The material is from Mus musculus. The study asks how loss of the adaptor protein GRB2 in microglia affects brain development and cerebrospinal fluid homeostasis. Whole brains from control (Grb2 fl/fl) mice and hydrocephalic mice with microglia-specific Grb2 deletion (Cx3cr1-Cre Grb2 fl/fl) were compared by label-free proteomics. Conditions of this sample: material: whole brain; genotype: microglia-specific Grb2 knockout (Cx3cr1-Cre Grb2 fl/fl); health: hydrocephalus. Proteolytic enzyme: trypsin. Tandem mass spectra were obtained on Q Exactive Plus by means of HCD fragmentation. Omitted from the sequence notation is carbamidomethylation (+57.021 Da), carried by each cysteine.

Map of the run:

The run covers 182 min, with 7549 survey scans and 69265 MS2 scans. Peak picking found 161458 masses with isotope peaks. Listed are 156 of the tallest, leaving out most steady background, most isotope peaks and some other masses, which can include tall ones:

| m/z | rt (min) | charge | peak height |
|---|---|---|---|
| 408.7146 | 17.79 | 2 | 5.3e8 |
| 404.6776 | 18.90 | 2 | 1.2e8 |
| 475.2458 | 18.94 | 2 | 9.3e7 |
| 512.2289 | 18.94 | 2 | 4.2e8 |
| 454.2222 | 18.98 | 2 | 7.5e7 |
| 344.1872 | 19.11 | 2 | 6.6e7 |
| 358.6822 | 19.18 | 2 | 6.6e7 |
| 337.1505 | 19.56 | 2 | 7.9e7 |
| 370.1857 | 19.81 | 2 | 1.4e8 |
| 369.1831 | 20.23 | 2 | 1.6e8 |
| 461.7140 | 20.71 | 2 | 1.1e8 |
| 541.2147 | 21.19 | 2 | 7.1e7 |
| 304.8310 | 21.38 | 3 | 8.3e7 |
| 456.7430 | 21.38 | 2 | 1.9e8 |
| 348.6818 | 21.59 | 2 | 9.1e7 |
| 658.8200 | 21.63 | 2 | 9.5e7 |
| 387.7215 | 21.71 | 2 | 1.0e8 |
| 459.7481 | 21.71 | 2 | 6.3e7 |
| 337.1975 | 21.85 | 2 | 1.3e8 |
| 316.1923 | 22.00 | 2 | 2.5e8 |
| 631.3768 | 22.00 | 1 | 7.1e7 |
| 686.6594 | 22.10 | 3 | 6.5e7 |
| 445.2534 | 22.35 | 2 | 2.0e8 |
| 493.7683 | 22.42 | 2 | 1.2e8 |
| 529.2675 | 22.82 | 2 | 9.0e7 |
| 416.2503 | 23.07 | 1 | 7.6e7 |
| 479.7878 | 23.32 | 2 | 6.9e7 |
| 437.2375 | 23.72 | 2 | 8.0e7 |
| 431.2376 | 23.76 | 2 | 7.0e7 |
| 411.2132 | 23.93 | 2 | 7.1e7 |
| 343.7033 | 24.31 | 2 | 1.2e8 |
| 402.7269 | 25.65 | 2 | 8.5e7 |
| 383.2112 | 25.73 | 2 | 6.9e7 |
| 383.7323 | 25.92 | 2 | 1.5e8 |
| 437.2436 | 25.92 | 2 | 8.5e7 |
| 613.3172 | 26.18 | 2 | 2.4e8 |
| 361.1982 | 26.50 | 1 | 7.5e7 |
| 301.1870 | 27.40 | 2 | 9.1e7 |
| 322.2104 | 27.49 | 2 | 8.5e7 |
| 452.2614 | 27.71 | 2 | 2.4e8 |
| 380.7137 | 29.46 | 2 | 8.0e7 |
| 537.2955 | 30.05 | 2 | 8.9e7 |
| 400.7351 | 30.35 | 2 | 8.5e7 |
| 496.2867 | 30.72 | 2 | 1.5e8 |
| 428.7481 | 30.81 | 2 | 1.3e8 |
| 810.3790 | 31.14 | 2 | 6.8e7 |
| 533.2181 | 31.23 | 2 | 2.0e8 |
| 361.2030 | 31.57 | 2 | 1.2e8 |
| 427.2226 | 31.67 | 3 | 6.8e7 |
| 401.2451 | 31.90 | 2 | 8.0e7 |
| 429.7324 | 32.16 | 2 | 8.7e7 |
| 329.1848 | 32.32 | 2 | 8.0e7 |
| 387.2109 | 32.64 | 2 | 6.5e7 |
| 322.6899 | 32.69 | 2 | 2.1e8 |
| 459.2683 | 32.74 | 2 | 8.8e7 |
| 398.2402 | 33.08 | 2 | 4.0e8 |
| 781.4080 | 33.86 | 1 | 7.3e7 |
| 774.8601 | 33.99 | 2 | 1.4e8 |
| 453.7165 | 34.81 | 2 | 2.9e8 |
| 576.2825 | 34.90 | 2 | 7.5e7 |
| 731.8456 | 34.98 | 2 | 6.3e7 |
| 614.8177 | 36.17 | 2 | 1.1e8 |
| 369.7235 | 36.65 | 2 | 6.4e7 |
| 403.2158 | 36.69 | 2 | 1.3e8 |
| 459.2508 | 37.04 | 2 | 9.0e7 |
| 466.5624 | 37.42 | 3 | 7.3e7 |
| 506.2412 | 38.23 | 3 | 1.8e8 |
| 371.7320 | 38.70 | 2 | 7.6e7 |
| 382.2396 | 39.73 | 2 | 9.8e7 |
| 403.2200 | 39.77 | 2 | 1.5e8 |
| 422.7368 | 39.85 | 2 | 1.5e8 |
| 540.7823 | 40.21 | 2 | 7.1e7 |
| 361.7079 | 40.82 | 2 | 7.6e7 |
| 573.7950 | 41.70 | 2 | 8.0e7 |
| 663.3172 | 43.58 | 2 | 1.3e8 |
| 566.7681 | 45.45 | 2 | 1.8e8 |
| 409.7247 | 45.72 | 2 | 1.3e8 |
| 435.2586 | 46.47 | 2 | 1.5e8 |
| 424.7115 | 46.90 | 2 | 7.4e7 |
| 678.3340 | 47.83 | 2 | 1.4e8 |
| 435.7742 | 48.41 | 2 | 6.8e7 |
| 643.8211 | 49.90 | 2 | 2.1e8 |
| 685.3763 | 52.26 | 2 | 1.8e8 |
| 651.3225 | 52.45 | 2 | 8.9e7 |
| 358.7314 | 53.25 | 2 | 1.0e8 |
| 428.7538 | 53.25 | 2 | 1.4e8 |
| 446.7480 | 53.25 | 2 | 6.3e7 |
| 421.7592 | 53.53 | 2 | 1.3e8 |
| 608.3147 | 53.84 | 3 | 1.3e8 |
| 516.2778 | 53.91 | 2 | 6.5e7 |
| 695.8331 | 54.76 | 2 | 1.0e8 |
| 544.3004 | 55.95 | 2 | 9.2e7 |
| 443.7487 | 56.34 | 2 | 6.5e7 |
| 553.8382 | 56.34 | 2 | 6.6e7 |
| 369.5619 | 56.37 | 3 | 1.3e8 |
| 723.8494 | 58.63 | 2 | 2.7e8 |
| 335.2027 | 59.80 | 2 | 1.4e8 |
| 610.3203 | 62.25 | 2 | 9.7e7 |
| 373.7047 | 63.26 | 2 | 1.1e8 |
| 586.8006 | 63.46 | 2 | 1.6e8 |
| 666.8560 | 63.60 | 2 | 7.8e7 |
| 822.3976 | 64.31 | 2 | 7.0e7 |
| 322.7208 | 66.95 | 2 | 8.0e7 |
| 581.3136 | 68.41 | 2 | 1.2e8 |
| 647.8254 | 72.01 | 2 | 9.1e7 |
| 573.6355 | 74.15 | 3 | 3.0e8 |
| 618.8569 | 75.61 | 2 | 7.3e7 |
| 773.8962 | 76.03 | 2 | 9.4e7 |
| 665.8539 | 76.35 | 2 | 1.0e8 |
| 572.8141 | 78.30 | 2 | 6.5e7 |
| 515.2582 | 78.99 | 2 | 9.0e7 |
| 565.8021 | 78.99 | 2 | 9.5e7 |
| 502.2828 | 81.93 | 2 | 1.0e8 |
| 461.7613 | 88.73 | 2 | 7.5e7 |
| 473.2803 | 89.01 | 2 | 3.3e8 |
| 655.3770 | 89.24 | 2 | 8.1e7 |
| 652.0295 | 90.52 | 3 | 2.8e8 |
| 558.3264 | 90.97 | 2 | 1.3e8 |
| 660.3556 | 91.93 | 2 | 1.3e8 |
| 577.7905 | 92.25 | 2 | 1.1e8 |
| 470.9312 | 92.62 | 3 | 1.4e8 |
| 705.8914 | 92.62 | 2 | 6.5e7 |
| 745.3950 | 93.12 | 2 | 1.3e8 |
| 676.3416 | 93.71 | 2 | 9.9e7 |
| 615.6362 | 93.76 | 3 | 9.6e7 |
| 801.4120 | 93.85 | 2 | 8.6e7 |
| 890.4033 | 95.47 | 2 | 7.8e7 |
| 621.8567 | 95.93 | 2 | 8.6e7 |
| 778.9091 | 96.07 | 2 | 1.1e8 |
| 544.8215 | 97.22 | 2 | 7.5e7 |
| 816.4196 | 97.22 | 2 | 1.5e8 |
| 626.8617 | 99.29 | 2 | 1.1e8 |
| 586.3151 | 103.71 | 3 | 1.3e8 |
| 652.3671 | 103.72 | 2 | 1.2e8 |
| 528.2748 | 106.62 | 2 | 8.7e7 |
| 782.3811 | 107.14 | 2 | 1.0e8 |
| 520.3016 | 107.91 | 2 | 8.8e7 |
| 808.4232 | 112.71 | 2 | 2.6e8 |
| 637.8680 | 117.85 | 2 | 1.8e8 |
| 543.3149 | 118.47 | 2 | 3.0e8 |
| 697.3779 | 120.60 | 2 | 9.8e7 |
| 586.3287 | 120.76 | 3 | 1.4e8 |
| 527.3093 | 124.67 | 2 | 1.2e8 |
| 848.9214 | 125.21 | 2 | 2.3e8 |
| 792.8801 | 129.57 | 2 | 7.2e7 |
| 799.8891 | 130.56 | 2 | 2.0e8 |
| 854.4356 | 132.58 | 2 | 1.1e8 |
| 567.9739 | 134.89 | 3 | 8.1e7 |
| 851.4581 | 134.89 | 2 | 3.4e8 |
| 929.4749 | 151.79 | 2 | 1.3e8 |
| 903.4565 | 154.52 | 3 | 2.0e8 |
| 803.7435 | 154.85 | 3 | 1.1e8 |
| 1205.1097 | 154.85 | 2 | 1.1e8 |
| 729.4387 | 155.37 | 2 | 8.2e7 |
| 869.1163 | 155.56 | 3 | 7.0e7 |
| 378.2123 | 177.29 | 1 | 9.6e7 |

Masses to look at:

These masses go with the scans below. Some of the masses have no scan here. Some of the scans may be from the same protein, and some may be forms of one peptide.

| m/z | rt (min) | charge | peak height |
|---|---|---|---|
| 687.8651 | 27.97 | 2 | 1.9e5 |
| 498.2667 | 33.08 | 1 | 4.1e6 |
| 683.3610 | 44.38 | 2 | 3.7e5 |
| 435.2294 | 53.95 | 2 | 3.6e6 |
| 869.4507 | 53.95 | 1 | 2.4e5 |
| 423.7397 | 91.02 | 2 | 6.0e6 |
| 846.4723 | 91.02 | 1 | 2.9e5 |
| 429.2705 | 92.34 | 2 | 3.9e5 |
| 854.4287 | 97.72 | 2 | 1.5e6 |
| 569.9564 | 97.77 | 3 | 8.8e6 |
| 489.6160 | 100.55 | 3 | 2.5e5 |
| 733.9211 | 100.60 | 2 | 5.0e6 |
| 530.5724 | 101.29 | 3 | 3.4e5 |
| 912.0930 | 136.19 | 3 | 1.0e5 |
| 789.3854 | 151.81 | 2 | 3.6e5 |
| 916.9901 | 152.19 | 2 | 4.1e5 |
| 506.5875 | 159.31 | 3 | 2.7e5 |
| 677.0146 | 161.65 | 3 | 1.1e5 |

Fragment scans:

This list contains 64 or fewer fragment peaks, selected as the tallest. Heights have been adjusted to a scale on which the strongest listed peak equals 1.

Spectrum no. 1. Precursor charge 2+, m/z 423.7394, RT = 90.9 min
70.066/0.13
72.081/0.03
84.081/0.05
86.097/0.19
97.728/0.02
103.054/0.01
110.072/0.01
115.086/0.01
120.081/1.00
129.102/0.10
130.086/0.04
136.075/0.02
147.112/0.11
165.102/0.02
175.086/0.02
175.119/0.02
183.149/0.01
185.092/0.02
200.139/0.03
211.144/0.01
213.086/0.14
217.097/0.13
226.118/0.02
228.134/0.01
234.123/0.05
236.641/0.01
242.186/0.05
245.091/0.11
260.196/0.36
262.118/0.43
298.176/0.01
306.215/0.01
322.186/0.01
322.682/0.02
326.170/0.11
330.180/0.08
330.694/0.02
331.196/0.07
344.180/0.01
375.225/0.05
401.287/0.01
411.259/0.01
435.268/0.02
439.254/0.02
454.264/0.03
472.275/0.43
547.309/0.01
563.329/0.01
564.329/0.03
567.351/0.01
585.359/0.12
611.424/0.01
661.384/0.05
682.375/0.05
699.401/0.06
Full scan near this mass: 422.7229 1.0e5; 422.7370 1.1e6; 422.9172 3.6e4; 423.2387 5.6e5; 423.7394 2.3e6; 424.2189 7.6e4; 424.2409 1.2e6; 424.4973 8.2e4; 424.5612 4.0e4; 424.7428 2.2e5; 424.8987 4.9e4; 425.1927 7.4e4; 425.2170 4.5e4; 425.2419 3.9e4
Candidate peptides:
1. FNIPDLK	0.99
From: V-type proton ATPase subunit C 1 (Atp6v1c1, Q9Z1G3)
Peaks accounted for:
  147.112 y1
  260.196 y2
  375.225 y3
  472.275 y4
  236.641 y4^2
  585.359 y5
  699.401 y6
  262.118 b2
  129.102 y1-H2O
  130.086 y1-NH3
  242.186 y2-H2O
  454.264 y4-H2O
  567.351 y5-H2O
  682.375 y6-NH3
  245.091 b2-NH3
  234.123 a2
  183.149 internal IP-CO
  185.092 internal PD-CO
  200.139 internal NI-CO
  211.144 internal IP
  213.086 internal PD
  228.134 internal NI
  326.170 internal IPD
  439.254 internal IPDL
  70.066 Imm-P
  84.081 Imm-K-NH3
  86.097 Imm-L/I
  120.081 Imm-F

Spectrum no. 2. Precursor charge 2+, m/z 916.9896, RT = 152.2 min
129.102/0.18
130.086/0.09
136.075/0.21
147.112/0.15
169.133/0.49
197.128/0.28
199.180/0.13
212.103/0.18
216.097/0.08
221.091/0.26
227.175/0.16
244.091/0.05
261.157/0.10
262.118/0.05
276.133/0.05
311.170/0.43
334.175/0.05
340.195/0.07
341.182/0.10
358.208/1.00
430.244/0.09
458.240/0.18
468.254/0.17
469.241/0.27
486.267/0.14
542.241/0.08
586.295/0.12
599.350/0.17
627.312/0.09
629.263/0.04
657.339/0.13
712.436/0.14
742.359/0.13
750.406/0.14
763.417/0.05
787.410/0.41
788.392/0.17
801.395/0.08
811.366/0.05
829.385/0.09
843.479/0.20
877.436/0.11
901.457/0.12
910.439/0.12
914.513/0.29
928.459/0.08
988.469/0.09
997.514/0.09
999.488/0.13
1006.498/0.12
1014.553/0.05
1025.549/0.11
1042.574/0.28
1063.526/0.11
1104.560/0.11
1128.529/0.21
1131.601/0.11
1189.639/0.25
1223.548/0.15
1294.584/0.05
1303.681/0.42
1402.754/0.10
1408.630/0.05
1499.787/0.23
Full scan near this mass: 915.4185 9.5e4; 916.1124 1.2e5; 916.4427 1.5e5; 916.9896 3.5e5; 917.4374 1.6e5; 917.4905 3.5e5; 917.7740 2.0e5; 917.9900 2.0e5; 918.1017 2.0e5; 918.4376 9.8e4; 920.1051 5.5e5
Candidate peptides:
1. YGLPVNFQAMLLQPNK	0.99
From: V-type proton ATPase subunit C 1 (Atp6v1c1, Q9Z1G3)
Peaks accounted for:
  147.112 y1
  261.157 y2
  358.208 y3
  486.267 y4
  599.350 y5
  712.436 y6
  843.479 y7
  914.513 y8
  1042.574 y9
  1189.639 y10
  1303.681 y11
  1402.754 y12
  1499.787 y13
  750.406 y13^2
  221.091 b2
  334.175 b3
  129.102 y1-H2O
  130.086 y1-NH3
  340.195 y3-H2O
  341.182 y3-NH3
  468.254 y4-H2O
  469.241 y4-NH3
  1025.549 y9-NH3
  627.312 b6-NH3
  901.457 b8-H2O
  169.133 internal PV-CO
  197.128 internal PV
  199.180 internal LL-CO
  212.103 internal PN
  227.175 internal LL
  262.118 internal NF
  276.133 internal FQ
  311.170 internal PVN
  458.240 internal PVNF
  586.295 internal PVNFQ
  657.339 internal PVNFQA
  136.075 Imm-Y
Apparently also in the isolation window: AYHEQLSVAEITNACFEPANQMVK [z=3] - y7 787.410, b7 829.385, b9 999.488, y9 1063.526, b10 1128.529, y10 1223.548, y11 1294.584, y12 1408.630

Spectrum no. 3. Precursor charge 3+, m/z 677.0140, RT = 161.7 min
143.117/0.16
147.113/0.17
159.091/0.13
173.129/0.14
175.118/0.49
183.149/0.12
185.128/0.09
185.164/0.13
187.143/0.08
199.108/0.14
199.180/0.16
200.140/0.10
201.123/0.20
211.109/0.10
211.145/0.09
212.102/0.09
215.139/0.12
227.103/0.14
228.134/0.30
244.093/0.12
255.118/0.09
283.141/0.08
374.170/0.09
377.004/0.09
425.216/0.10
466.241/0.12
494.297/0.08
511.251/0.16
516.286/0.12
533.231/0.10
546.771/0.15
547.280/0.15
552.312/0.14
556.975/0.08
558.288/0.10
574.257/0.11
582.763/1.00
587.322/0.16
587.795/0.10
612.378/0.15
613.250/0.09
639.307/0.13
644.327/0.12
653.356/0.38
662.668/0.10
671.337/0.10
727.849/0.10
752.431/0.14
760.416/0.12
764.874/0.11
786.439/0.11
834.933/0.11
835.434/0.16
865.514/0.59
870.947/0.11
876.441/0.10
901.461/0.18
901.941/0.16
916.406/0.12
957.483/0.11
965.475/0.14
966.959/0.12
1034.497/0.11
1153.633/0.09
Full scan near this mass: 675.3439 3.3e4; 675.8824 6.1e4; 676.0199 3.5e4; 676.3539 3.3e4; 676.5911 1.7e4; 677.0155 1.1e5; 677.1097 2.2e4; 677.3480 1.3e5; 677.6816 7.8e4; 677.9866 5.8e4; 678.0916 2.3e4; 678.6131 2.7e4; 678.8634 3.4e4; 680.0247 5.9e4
Candidate peptides:
1. VQENLLASGVDLVTYITR + a calcium ion in place of two protons (+37.947 Da) (site open)	0.40
From: V-type proton ATPase subunit C 1 (Atp6v1c1, Q9Z1G3), if the peptide is right
Peaks accounted for:
  175.118 y1
  552.312 y4
  653.356 y5
  752.431 y6
  865.514 y7
  587.795 y10^2
  558.288 y15^3
  901.461 y16^2
  965.475 y17^2
  228.134 b2
  211.109 b2-NH3
  200.140 a2
  671.337 precursor-NH3^3

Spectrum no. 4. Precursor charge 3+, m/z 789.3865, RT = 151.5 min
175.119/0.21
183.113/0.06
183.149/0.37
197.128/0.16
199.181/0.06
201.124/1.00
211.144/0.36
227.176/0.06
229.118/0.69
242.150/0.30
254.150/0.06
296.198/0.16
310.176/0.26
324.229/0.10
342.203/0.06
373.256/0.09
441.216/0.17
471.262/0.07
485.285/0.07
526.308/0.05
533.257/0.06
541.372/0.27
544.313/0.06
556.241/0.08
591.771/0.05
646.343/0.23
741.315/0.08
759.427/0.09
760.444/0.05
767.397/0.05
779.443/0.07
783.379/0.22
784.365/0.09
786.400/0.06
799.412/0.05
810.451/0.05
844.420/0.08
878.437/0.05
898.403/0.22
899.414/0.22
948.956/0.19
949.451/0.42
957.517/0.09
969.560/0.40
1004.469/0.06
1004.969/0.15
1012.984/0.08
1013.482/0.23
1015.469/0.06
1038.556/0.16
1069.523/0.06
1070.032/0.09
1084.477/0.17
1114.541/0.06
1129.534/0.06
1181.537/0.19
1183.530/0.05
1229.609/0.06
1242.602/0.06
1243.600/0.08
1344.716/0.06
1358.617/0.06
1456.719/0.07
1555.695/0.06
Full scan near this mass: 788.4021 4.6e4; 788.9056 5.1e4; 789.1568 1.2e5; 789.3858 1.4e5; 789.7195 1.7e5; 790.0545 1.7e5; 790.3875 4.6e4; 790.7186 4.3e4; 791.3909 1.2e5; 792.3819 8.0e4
Candidate peptides:
1. DLLQVSRPEFPWDNIDMYK	0.99
From: Proenkephalin-A (Penk, P22005)
Peaks accounted for:
  310.176 y2
  441.216 y3
  556.241 y4
  783.379 y6
  898.403 y7
  1084.477 y8
  1181.537 y9
  899.414 y14^2
  948.956 y15^2
  1012.984 y16^2
  1069.523 y17^2
  229.118 b2
  342.203 b3
  1038.556 b9
  1004.469 y16-NH3^2
  201.124 a2
  199.181 internal LL-CO
  227.176 internal LL
  242.150 internal LQ
  949.451 y15^2 13C
  1070.032 y17^2 13C

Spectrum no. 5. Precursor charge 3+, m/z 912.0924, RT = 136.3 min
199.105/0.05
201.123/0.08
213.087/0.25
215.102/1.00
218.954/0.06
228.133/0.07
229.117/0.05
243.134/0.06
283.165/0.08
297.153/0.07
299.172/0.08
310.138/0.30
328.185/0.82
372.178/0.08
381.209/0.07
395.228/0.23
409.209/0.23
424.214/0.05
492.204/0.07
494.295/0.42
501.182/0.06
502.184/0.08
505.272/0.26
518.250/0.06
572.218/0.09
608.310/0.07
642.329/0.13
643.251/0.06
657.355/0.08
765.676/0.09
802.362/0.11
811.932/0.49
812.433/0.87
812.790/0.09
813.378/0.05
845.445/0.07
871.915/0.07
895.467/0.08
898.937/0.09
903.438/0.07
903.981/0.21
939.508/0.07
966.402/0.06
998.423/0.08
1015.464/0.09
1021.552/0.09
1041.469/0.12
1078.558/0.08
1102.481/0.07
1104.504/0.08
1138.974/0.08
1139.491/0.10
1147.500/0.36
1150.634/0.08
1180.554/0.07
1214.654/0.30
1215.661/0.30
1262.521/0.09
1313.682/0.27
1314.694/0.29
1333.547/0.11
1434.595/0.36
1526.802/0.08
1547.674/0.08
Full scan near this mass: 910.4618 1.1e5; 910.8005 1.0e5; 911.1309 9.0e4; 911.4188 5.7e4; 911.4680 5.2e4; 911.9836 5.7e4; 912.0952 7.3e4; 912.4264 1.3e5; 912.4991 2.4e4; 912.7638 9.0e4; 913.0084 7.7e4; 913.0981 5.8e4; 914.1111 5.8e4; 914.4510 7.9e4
Candidate peptides:
1. DVLLPDYGLSNLTACNWCHGSSVR	0.99
From: Deubiquitinating protein VCPIP1 (Vcpip1, Q8CDG3)
Peaks accounted for:
  505.272 y5
  642.329 y6
  802.362 y7
  1102.481 y9
  1262.521 y10
  1333.547 y11
  1434.595 y12
  1547.674 y13
  1041.469 y18^2
  1147.500 y20^2
  215.102 b2
  328.185 b3

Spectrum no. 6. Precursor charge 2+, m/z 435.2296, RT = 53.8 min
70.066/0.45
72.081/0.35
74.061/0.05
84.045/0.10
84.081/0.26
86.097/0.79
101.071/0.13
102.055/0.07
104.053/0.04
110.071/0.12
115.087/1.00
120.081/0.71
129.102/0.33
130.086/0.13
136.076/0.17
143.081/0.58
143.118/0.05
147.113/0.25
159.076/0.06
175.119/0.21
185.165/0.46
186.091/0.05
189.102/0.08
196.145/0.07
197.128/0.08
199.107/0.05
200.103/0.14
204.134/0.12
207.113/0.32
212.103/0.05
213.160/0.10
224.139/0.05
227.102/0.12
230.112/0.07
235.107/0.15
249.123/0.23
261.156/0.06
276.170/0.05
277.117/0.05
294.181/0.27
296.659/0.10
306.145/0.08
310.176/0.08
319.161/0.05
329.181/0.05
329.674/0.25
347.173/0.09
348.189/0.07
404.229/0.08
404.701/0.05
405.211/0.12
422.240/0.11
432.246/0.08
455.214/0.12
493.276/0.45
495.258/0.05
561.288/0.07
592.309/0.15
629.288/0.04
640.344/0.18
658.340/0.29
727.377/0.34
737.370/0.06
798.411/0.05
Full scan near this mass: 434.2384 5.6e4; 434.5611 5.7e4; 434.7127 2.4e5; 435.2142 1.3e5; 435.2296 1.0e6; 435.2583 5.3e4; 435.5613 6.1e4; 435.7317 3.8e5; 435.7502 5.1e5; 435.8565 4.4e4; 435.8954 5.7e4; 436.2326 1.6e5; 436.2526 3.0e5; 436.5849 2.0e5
Candidate peptides:
1. AASFAQFK	0.99
From: Clathrin heavy chain 1 (Cltc, Q68FD5)
Peaks accounted for:
  147.113 y1
  294.181 y2
  422.240 y3
  493.276 y4
  640.344 y5
  727.377 y6
  798.411 y7
  143.081 b2
  230.112 b3
  129.102 y1-H2O
  130.086 y1-NH3
  276.170 y2-H2O
  404.229 y3-H2O
  405.211 y3-NH3
  212.103 b3-H2O
  115.087 a2
  306.145 internal ASF
  347.173 internal FAQ
  84.045 Imm-Q-NH3
  84.081 Imm-K-NH3
  101.071 Imm-Q
  120.081 Imm-F

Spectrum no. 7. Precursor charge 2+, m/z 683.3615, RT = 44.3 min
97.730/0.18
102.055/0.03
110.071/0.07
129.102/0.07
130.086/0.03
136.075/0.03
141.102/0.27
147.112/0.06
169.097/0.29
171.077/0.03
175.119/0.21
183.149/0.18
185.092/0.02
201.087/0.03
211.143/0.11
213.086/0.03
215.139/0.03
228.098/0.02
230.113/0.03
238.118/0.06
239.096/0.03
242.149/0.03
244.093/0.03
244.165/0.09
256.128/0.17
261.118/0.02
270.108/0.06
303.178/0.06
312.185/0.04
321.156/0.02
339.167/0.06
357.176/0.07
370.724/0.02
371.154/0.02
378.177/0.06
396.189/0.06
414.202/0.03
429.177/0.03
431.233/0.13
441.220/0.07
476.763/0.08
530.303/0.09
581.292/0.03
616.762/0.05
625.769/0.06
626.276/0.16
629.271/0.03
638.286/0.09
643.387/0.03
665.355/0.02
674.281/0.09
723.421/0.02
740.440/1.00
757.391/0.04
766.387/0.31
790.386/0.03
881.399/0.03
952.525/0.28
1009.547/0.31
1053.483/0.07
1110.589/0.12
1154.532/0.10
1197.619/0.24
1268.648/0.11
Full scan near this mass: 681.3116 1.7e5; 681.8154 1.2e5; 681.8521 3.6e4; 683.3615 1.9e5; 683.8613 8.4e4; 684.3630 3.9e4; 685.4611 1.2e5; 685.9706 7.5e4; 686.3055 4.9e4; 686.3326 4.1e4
Candidate peptides:
1. PASTGPDPLVQQR	0.99
From: Cyclin-dependent kinase 5 activator 2 (Cdk5r2, O35926)
Peaks accounted for:
  175.119 y1
  303.178 y2
  431.233 y3
  530.303 y4
  643.387 y5
  740.440 y6
  370.724 y6^2
  952.525 y8
  476.763 y8^2
  1009.547 y9
  1110.589 y10
  1197.619 y11
  1268.648 y12
  169.097 b2
  256.128 b3
  357.176 b4
  414.202 b5
  626.276 b7
  238.118 b3-H2O
  339.167 b4-H2O
  396.189 b5-H2O
  141.102 a2
  183.149 internal PL-CO
  185.092 internal PD-CO
  211.143 internal PL
  213.086 internal PD
  270.108 internal GPD
  371.154 internal TGPD

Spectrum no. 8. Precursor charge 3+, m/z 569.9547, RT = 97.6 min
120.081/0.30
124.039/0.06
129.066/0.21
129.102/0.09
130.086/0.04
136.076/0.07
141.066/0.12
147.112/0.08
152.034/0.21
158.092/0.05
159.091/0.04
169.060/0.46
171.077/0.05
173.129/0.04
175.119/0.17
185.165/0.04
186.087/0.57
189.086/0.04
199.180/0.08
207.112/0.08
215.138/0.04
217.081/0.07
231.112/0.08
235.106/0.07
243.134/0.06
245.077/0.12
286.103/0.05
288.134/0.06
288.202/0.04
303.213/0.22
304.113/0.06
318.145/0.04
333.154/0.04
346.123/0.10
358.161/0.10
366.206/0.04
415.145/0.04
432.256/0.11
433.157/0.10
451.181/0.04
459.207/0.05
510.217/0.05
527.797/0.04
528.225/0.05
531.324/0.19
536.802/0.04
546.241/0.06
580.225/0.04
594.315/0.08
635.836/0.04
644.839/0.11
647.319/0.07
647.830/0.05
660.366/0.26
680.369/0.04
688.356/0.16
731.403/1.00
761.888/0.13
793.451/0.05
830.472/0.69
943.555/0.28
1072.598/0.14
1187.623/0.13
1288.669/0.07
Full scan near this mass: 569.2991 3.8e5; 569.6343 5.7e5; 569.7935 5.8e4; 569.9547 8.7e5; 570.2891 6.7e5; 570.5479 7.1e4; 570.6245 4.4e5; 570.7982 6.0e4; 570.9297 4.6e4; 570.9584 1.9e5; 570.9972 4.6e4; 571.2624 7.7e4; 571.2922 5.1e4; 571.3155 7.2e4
Candidate peptides:
1. GQFSTDELVAEVEKR	0.99
From: Clathrin heavy chain 1 (Cltc, Q68FD5)
Peaks accounted for:
  175.119 y1
  303.213 y2
  432.256 y3
  531.324 y4
  660.366 y5
  731.403 y6
  366.206 y6^2
  830.472 y7
  943.555 y8
  1072.598 y9
  536.802 y9^2
  1187.623 y10
  594.315 y10^2
  1288.669 y11
  644.839 y11^2
  688.356 y12^2
  761.888 y13^2
  186.087 b2
  333.154 b3
  527.797 y9-H2O^2
  635.836 y11-H2O^2
  169.060 b2-NH3
  158.092 a2
  171.077 internal ST-H2O
  189.086 internal ST
  207.112 internal FS-CO
  215.138 internal EL-CO
  217.081 internal TD
  235.106 internal FS
  243.134 internal EL
  245.077 internal DE
  286.103 internal STD-H2O
  304.113 internal STD
  346.123 internal TDE
  358.161 internal DEL
  433.157 internal STDE
  451.181 internal FSTD
  459.207 internal TDEL
  120.081 Imm-F

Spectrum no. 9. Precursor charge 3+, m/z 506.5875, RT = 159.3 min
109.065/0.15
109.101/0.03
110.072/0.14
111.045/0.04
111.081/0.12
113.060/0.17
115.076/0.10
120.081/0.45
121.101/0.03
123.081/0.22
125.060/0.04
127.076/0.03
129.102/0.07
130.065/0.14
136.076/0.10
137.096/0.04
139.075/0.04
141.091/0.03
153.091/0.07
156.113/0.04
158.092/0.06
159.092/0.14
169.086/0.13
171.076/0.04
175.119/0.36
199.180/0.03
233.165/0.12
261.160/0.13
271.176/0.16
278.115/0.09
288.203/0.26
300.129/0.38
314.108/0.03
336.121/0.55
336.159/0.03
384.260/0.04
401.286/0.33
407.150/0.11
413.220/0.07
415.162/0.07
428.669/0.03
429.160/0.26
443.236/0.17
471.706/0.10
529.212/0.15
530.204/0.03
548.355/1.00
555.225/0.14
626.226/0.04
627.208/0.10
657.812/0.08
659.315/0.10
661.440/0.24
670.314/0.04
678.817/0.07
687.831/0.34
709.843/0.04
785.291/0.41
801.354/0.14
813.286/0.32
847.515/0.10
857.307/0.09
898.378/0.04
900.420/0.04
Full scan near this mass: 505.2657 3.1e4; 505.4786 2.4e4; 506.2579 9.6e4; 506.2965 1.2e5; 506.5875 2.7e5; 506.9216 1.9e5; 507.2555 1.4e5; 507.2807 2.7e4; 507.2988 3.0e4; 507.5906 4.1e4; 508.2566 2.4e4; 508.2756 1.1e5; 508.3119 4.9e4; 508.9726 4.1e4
Candidate peptides:
1. VGYTPDWIFLLR and a calcium ion in place of two protons (+37.947 Da), position not fixed by the fragments	0.90
From: Clathrin heavy chain 1 (Cltc, Q68FD5)
Peaks accounted for:
  175.119 y1
  288.203 y2
  401.286 y3
  548.355 y4
  661.440 y5
  847.515 y6
  709.843 y11^2
  857.307 b7
  158.092 y1-NH3
  271.176 y2-NH3
  384.260 y3-NH3
  129.102 a2
  120.081 Imm-F
  136.076 Imm-Y
  159.092 Imm-W

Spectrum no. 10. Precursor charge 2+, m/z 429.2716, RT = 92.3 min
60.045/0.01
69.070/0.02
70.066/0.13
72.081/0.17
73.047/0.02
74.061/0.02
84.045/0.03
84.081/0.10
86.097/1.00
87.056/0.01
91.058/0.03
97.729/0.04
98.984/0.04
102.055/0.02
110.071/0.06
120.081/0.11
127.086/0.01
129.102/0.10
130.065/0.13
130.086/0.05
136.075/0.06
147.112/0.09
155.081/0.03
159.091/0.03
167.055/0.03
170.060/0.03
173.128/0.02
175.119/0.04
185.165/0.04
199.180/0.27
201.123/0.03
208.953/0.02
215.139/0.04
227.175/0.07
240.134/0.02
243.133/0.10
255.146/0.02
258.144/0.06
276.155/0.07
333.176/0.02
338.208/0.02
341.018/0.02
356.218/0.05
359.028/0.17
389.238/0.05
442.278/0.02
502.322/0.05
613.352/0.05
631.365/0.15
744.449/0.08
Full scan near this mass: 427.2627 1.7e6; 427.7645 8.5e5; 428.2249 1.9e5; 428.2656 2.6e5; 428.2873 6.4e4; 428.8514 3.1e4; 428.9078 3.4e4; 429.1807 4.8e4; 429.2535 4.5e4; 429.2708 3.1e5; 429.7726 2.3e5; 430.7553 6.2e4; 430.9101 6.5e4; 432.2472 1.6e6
Candidate peptides:
1. IIEIIEK	0.40
2. LIELLEK	0.40
3. LIEILEK	0.10
From: Clathrin heavy chain 1 (Cltc, Q68FD5) (or a close relative)
Peaks accounted for under the best match:
  147.112 y1
  276.155 y2
  389.238 y3
  502.322 y4
  631.365 y5
  744.449 y6
  227.175 b2
  356.218 b3
  129.102 y1-H2O
  130.086 y1-NH3
  258.144 y2-H2O
  613.352 y5-H2O
  338.208 b3-H2O
  199.180 a2
  215.139 internal IE-CO
  243.133 internal IE
  84.045 Imm-E-H2O
  84.081 Imm-K-NH3
  86.097 Imm-L/I
  102.055 Imm-E

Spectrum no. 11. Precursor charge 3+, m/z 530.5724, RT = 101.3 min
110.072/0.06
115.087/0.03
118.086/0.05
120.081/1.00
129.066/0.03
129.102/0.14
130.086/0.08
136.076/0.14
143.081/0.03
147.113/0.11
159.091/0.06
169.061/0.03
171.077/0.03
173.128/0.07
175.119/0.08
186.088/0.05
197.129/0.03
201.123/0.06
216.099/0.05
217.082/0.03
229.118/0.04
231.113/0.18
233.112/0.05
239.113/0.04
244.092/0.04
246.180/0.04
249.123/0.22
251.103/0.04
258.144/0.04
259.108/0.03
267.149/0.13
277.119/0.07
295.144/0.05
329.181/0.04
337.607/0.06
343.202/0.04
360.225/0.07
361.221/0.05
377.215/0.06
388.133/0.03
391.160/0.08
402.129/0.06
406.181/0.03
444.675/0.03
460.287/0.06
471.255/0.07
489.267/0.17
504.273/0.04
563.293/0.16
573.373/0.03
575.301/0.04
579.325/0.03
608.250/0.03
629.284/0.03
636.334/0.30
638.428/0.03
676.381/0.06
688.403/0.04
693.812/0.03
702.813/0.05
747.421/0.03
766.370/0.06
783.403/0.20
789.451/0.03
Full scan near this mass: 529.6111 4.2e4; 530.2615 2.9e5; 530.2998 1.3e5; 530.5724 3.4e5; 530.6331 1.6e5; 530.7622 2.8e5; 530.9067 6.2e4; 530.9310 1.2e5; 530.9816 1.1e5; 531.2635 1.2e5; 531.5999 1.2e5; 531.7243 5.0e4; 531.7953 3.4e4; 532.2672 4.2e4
Candidate peptides:
1. GQFSTDELVAEVEK, carrying a calcium ion in place of two protons (+37.947 Da) at an undetermined site	0.40
From: Clathrin heavy chain 1 (Cltc, Q68FD5), if the peptide is right
Peaks accounted for:
  147.113 y1
  504.273 y4
  575.301 y5
  629.284 y11^2
  702.813 y12^2
  186.088 b2
  129.102 y1-H2O
  130.086 y1-NH3
  258.144 y2-H2O
  329.181 y6-NH3^2
  693.812 y12-H2O^2
  169.061 b2-NH3
  120.081 Imm-F

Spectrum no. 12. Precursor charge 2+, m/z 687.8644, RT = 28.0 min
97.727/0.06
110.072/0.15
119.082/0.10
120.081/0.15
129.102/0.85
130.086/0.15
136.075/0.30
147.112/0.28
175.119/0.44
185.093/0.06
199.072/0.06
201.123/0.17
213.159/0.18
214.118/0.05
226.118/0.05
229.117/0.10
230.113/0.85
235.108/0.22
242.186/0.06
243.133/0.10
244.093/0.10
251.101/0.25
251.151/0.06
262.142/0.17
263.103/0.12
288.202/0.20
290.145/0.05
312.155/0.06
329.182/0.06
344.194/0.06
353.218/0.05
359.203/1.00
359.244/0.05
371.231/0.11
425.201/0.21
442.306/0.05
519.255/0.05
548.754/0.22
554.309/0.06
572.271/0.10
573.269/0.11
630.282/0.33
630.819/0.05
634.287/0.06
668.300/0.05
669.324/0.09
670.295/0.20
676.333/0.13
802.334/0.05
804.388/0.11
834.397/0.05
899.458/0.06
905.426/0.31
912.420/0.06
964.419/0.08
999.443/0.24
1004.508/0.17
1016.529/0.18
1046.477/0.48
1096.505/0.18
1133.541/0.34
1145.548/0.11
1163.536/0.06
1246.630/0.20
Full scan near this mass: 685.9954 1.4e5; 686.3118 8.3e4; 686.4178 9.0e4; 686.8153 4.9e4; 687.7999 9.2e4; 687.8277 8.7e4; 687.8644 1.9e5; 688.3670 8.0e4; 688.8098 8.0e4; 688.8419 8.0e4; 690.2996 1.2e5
Candidate peptides:
1. KLEVTQTTDPSR	0.99
From: Isoform 2 of Seizure 6-like protein 2 (Sez6l2, Q4V9Z5-2) (or a close relative)
Peaks accounted for:
  175.119 y1
  359.203 y3
  676.333 y6
  804.388 y7
  905.426 y8
  1004.508 y9
  1133.541 y10
  1246.630 y11
  242.186 b2
  371.231 b3
  1016.529 b9
  353.218 b3-H2O
  554.309 b5-NH3
  329.182 internal VTQ

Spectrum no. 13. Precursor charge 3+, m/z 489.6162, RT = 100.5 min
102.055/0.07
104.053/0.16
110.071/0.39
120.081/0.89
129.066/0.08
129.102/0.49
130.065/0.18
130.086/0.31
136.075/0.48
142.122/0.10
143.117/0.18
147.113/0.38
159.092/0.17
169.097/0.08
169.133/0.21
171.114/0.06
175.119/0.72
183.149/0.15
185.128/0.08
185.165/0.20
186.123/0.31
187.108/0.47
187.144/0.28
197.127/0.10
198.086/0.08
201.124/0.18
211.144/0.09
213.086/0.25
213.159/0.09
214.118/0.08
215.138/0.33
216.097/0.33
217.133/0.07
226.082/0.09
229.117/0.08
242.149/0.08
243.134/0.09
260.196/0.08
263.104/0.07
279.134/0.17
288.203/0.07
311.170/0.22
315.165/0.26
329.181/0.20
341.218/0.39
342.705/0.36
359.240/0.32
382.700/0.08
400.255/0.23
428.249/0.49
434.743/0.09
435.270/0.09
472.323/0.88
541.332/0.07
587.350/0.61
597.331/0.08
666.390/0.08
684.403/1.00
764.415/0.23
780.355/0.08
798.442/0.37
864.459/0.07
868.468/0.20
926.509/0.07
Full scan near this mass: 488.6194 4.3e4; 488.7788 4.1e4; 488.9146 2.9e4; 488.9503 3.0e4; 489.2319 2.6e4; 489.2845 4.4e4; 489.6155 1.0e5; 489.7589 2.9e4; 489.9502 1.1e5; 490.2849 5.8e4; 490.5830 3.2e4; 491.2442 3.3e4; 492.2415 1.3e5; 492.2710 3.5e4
Candidate peptides:
1. ITNVLQNPDLALR	0.99
From: Clathrin heavy chain 1 (Cltc, Q68FD5)
Peaks accounted for:
  175.119 y1
  288.203 y2
  359.240 y3
  472.323 y4
  587.350 y5
  684.403 y6
  342.705 y6^2
  798.442 y7
  926.509 y8
  215.138 b2
  329.181 b3
  428.249 b4
  541.332 b5
  666.390 y6-H2O
  197.127 b2-H2O
  311.170 b3-H2O
  187.144 a2
  400.255 a4
  185.128 internal LA
  185.165 internal VL-CO
  186.123 internal NV-CO
  198.086 internal TN-H2O
  201.124 internal DL-CO
  213.086 internal PD
  213.159 internal VL
  214.118 internal NV
  216.097 internal TN
  229.117 internal DL
  242.149 internal LQ
  315.165 internal TNV
  341.218 internal VLQ

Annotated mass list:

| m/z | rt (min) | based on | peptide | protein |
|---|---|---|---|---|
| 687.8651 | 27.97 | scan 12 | KLEVTQTTDPSR | Sez6l2 (or a close relative) |
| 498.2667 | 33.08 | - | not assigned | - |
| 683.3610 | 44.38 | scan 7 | PASTGPDPLVQQR | Cdk5r2 |
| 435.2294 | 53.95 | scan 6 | AASFAQFK | Cltc |
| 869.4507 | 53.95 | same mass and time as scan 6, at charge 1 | AASFAQFK | Cltc |
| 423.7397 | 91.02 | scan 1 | FNIPDLK | Atp6v1c1 |
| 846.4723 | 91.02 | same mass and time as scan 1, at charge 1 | FNIPDLK | Atp6v1c1 |
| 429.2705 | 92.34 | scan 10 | IIEIIEK (I or L uncertain) | Cltc (or a close relative) |
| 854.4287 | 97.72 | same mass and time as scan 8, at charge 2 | GQFSTDELVAEVEKR | Cltc |
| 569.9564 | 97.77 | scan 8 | GQFSTDELVAEVEKR | Cltc |
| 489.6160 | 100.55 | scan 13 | ITNVLQNPDLALR | Cltc |
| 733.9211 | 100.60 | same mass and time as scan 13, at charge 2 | ITNVLQNPDLALR | Cltc |
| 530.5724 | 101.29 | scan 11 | GQFSTDELVAEVEK with a calcium ion in place of two protons (+37.947 Da) (unlocalised) (only a guess) | Cltc, if the peptide is right |
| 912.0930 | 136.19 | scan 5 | DVLLPDYGLSNLTACNWCHGSSVR | Vcpip1 |
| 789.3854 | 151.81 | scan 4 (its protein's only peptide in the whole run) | DLLQVSRPEFPWDNIDMYK | Penk (rests on one peptide) |
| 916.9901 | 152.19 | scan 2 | YGLPVNFQAMLLQPNK | Atp6v1c1 |
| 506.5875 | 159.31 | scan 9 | VGYTPDWIFLLR with a calcium ion in place of two protons (+37.947 Da) (unlocalised) | Cltc |
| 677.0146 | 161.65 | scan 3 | VQENLLASGVDLVTYITR with a calcium ion in place of two protons (+37.947 Da); the site is not settled (only a guess) | Atp6v1c1, if the peptide is right |

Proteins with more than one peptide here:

- Scans 1 and 2: 2 peptides of V-type proton ATPase subunit C 1 (Atp6v1c1, Q9Z1G3). These scans cover residues 38-44 and 310-325 of its 382 residues. Scan 3 may belong here too.
- Scans 6, 8, 9, 10 and 13: 5 peptides of Clathrin heavy chain 1 (Cltc, Q68FD5). These scans cover residues 198-205, 338-350, 508-519, 838-852 and 1004-1010 of its 1675 residues. 1 of the peptides could also come from a close relative. Scan 11 may belong here too.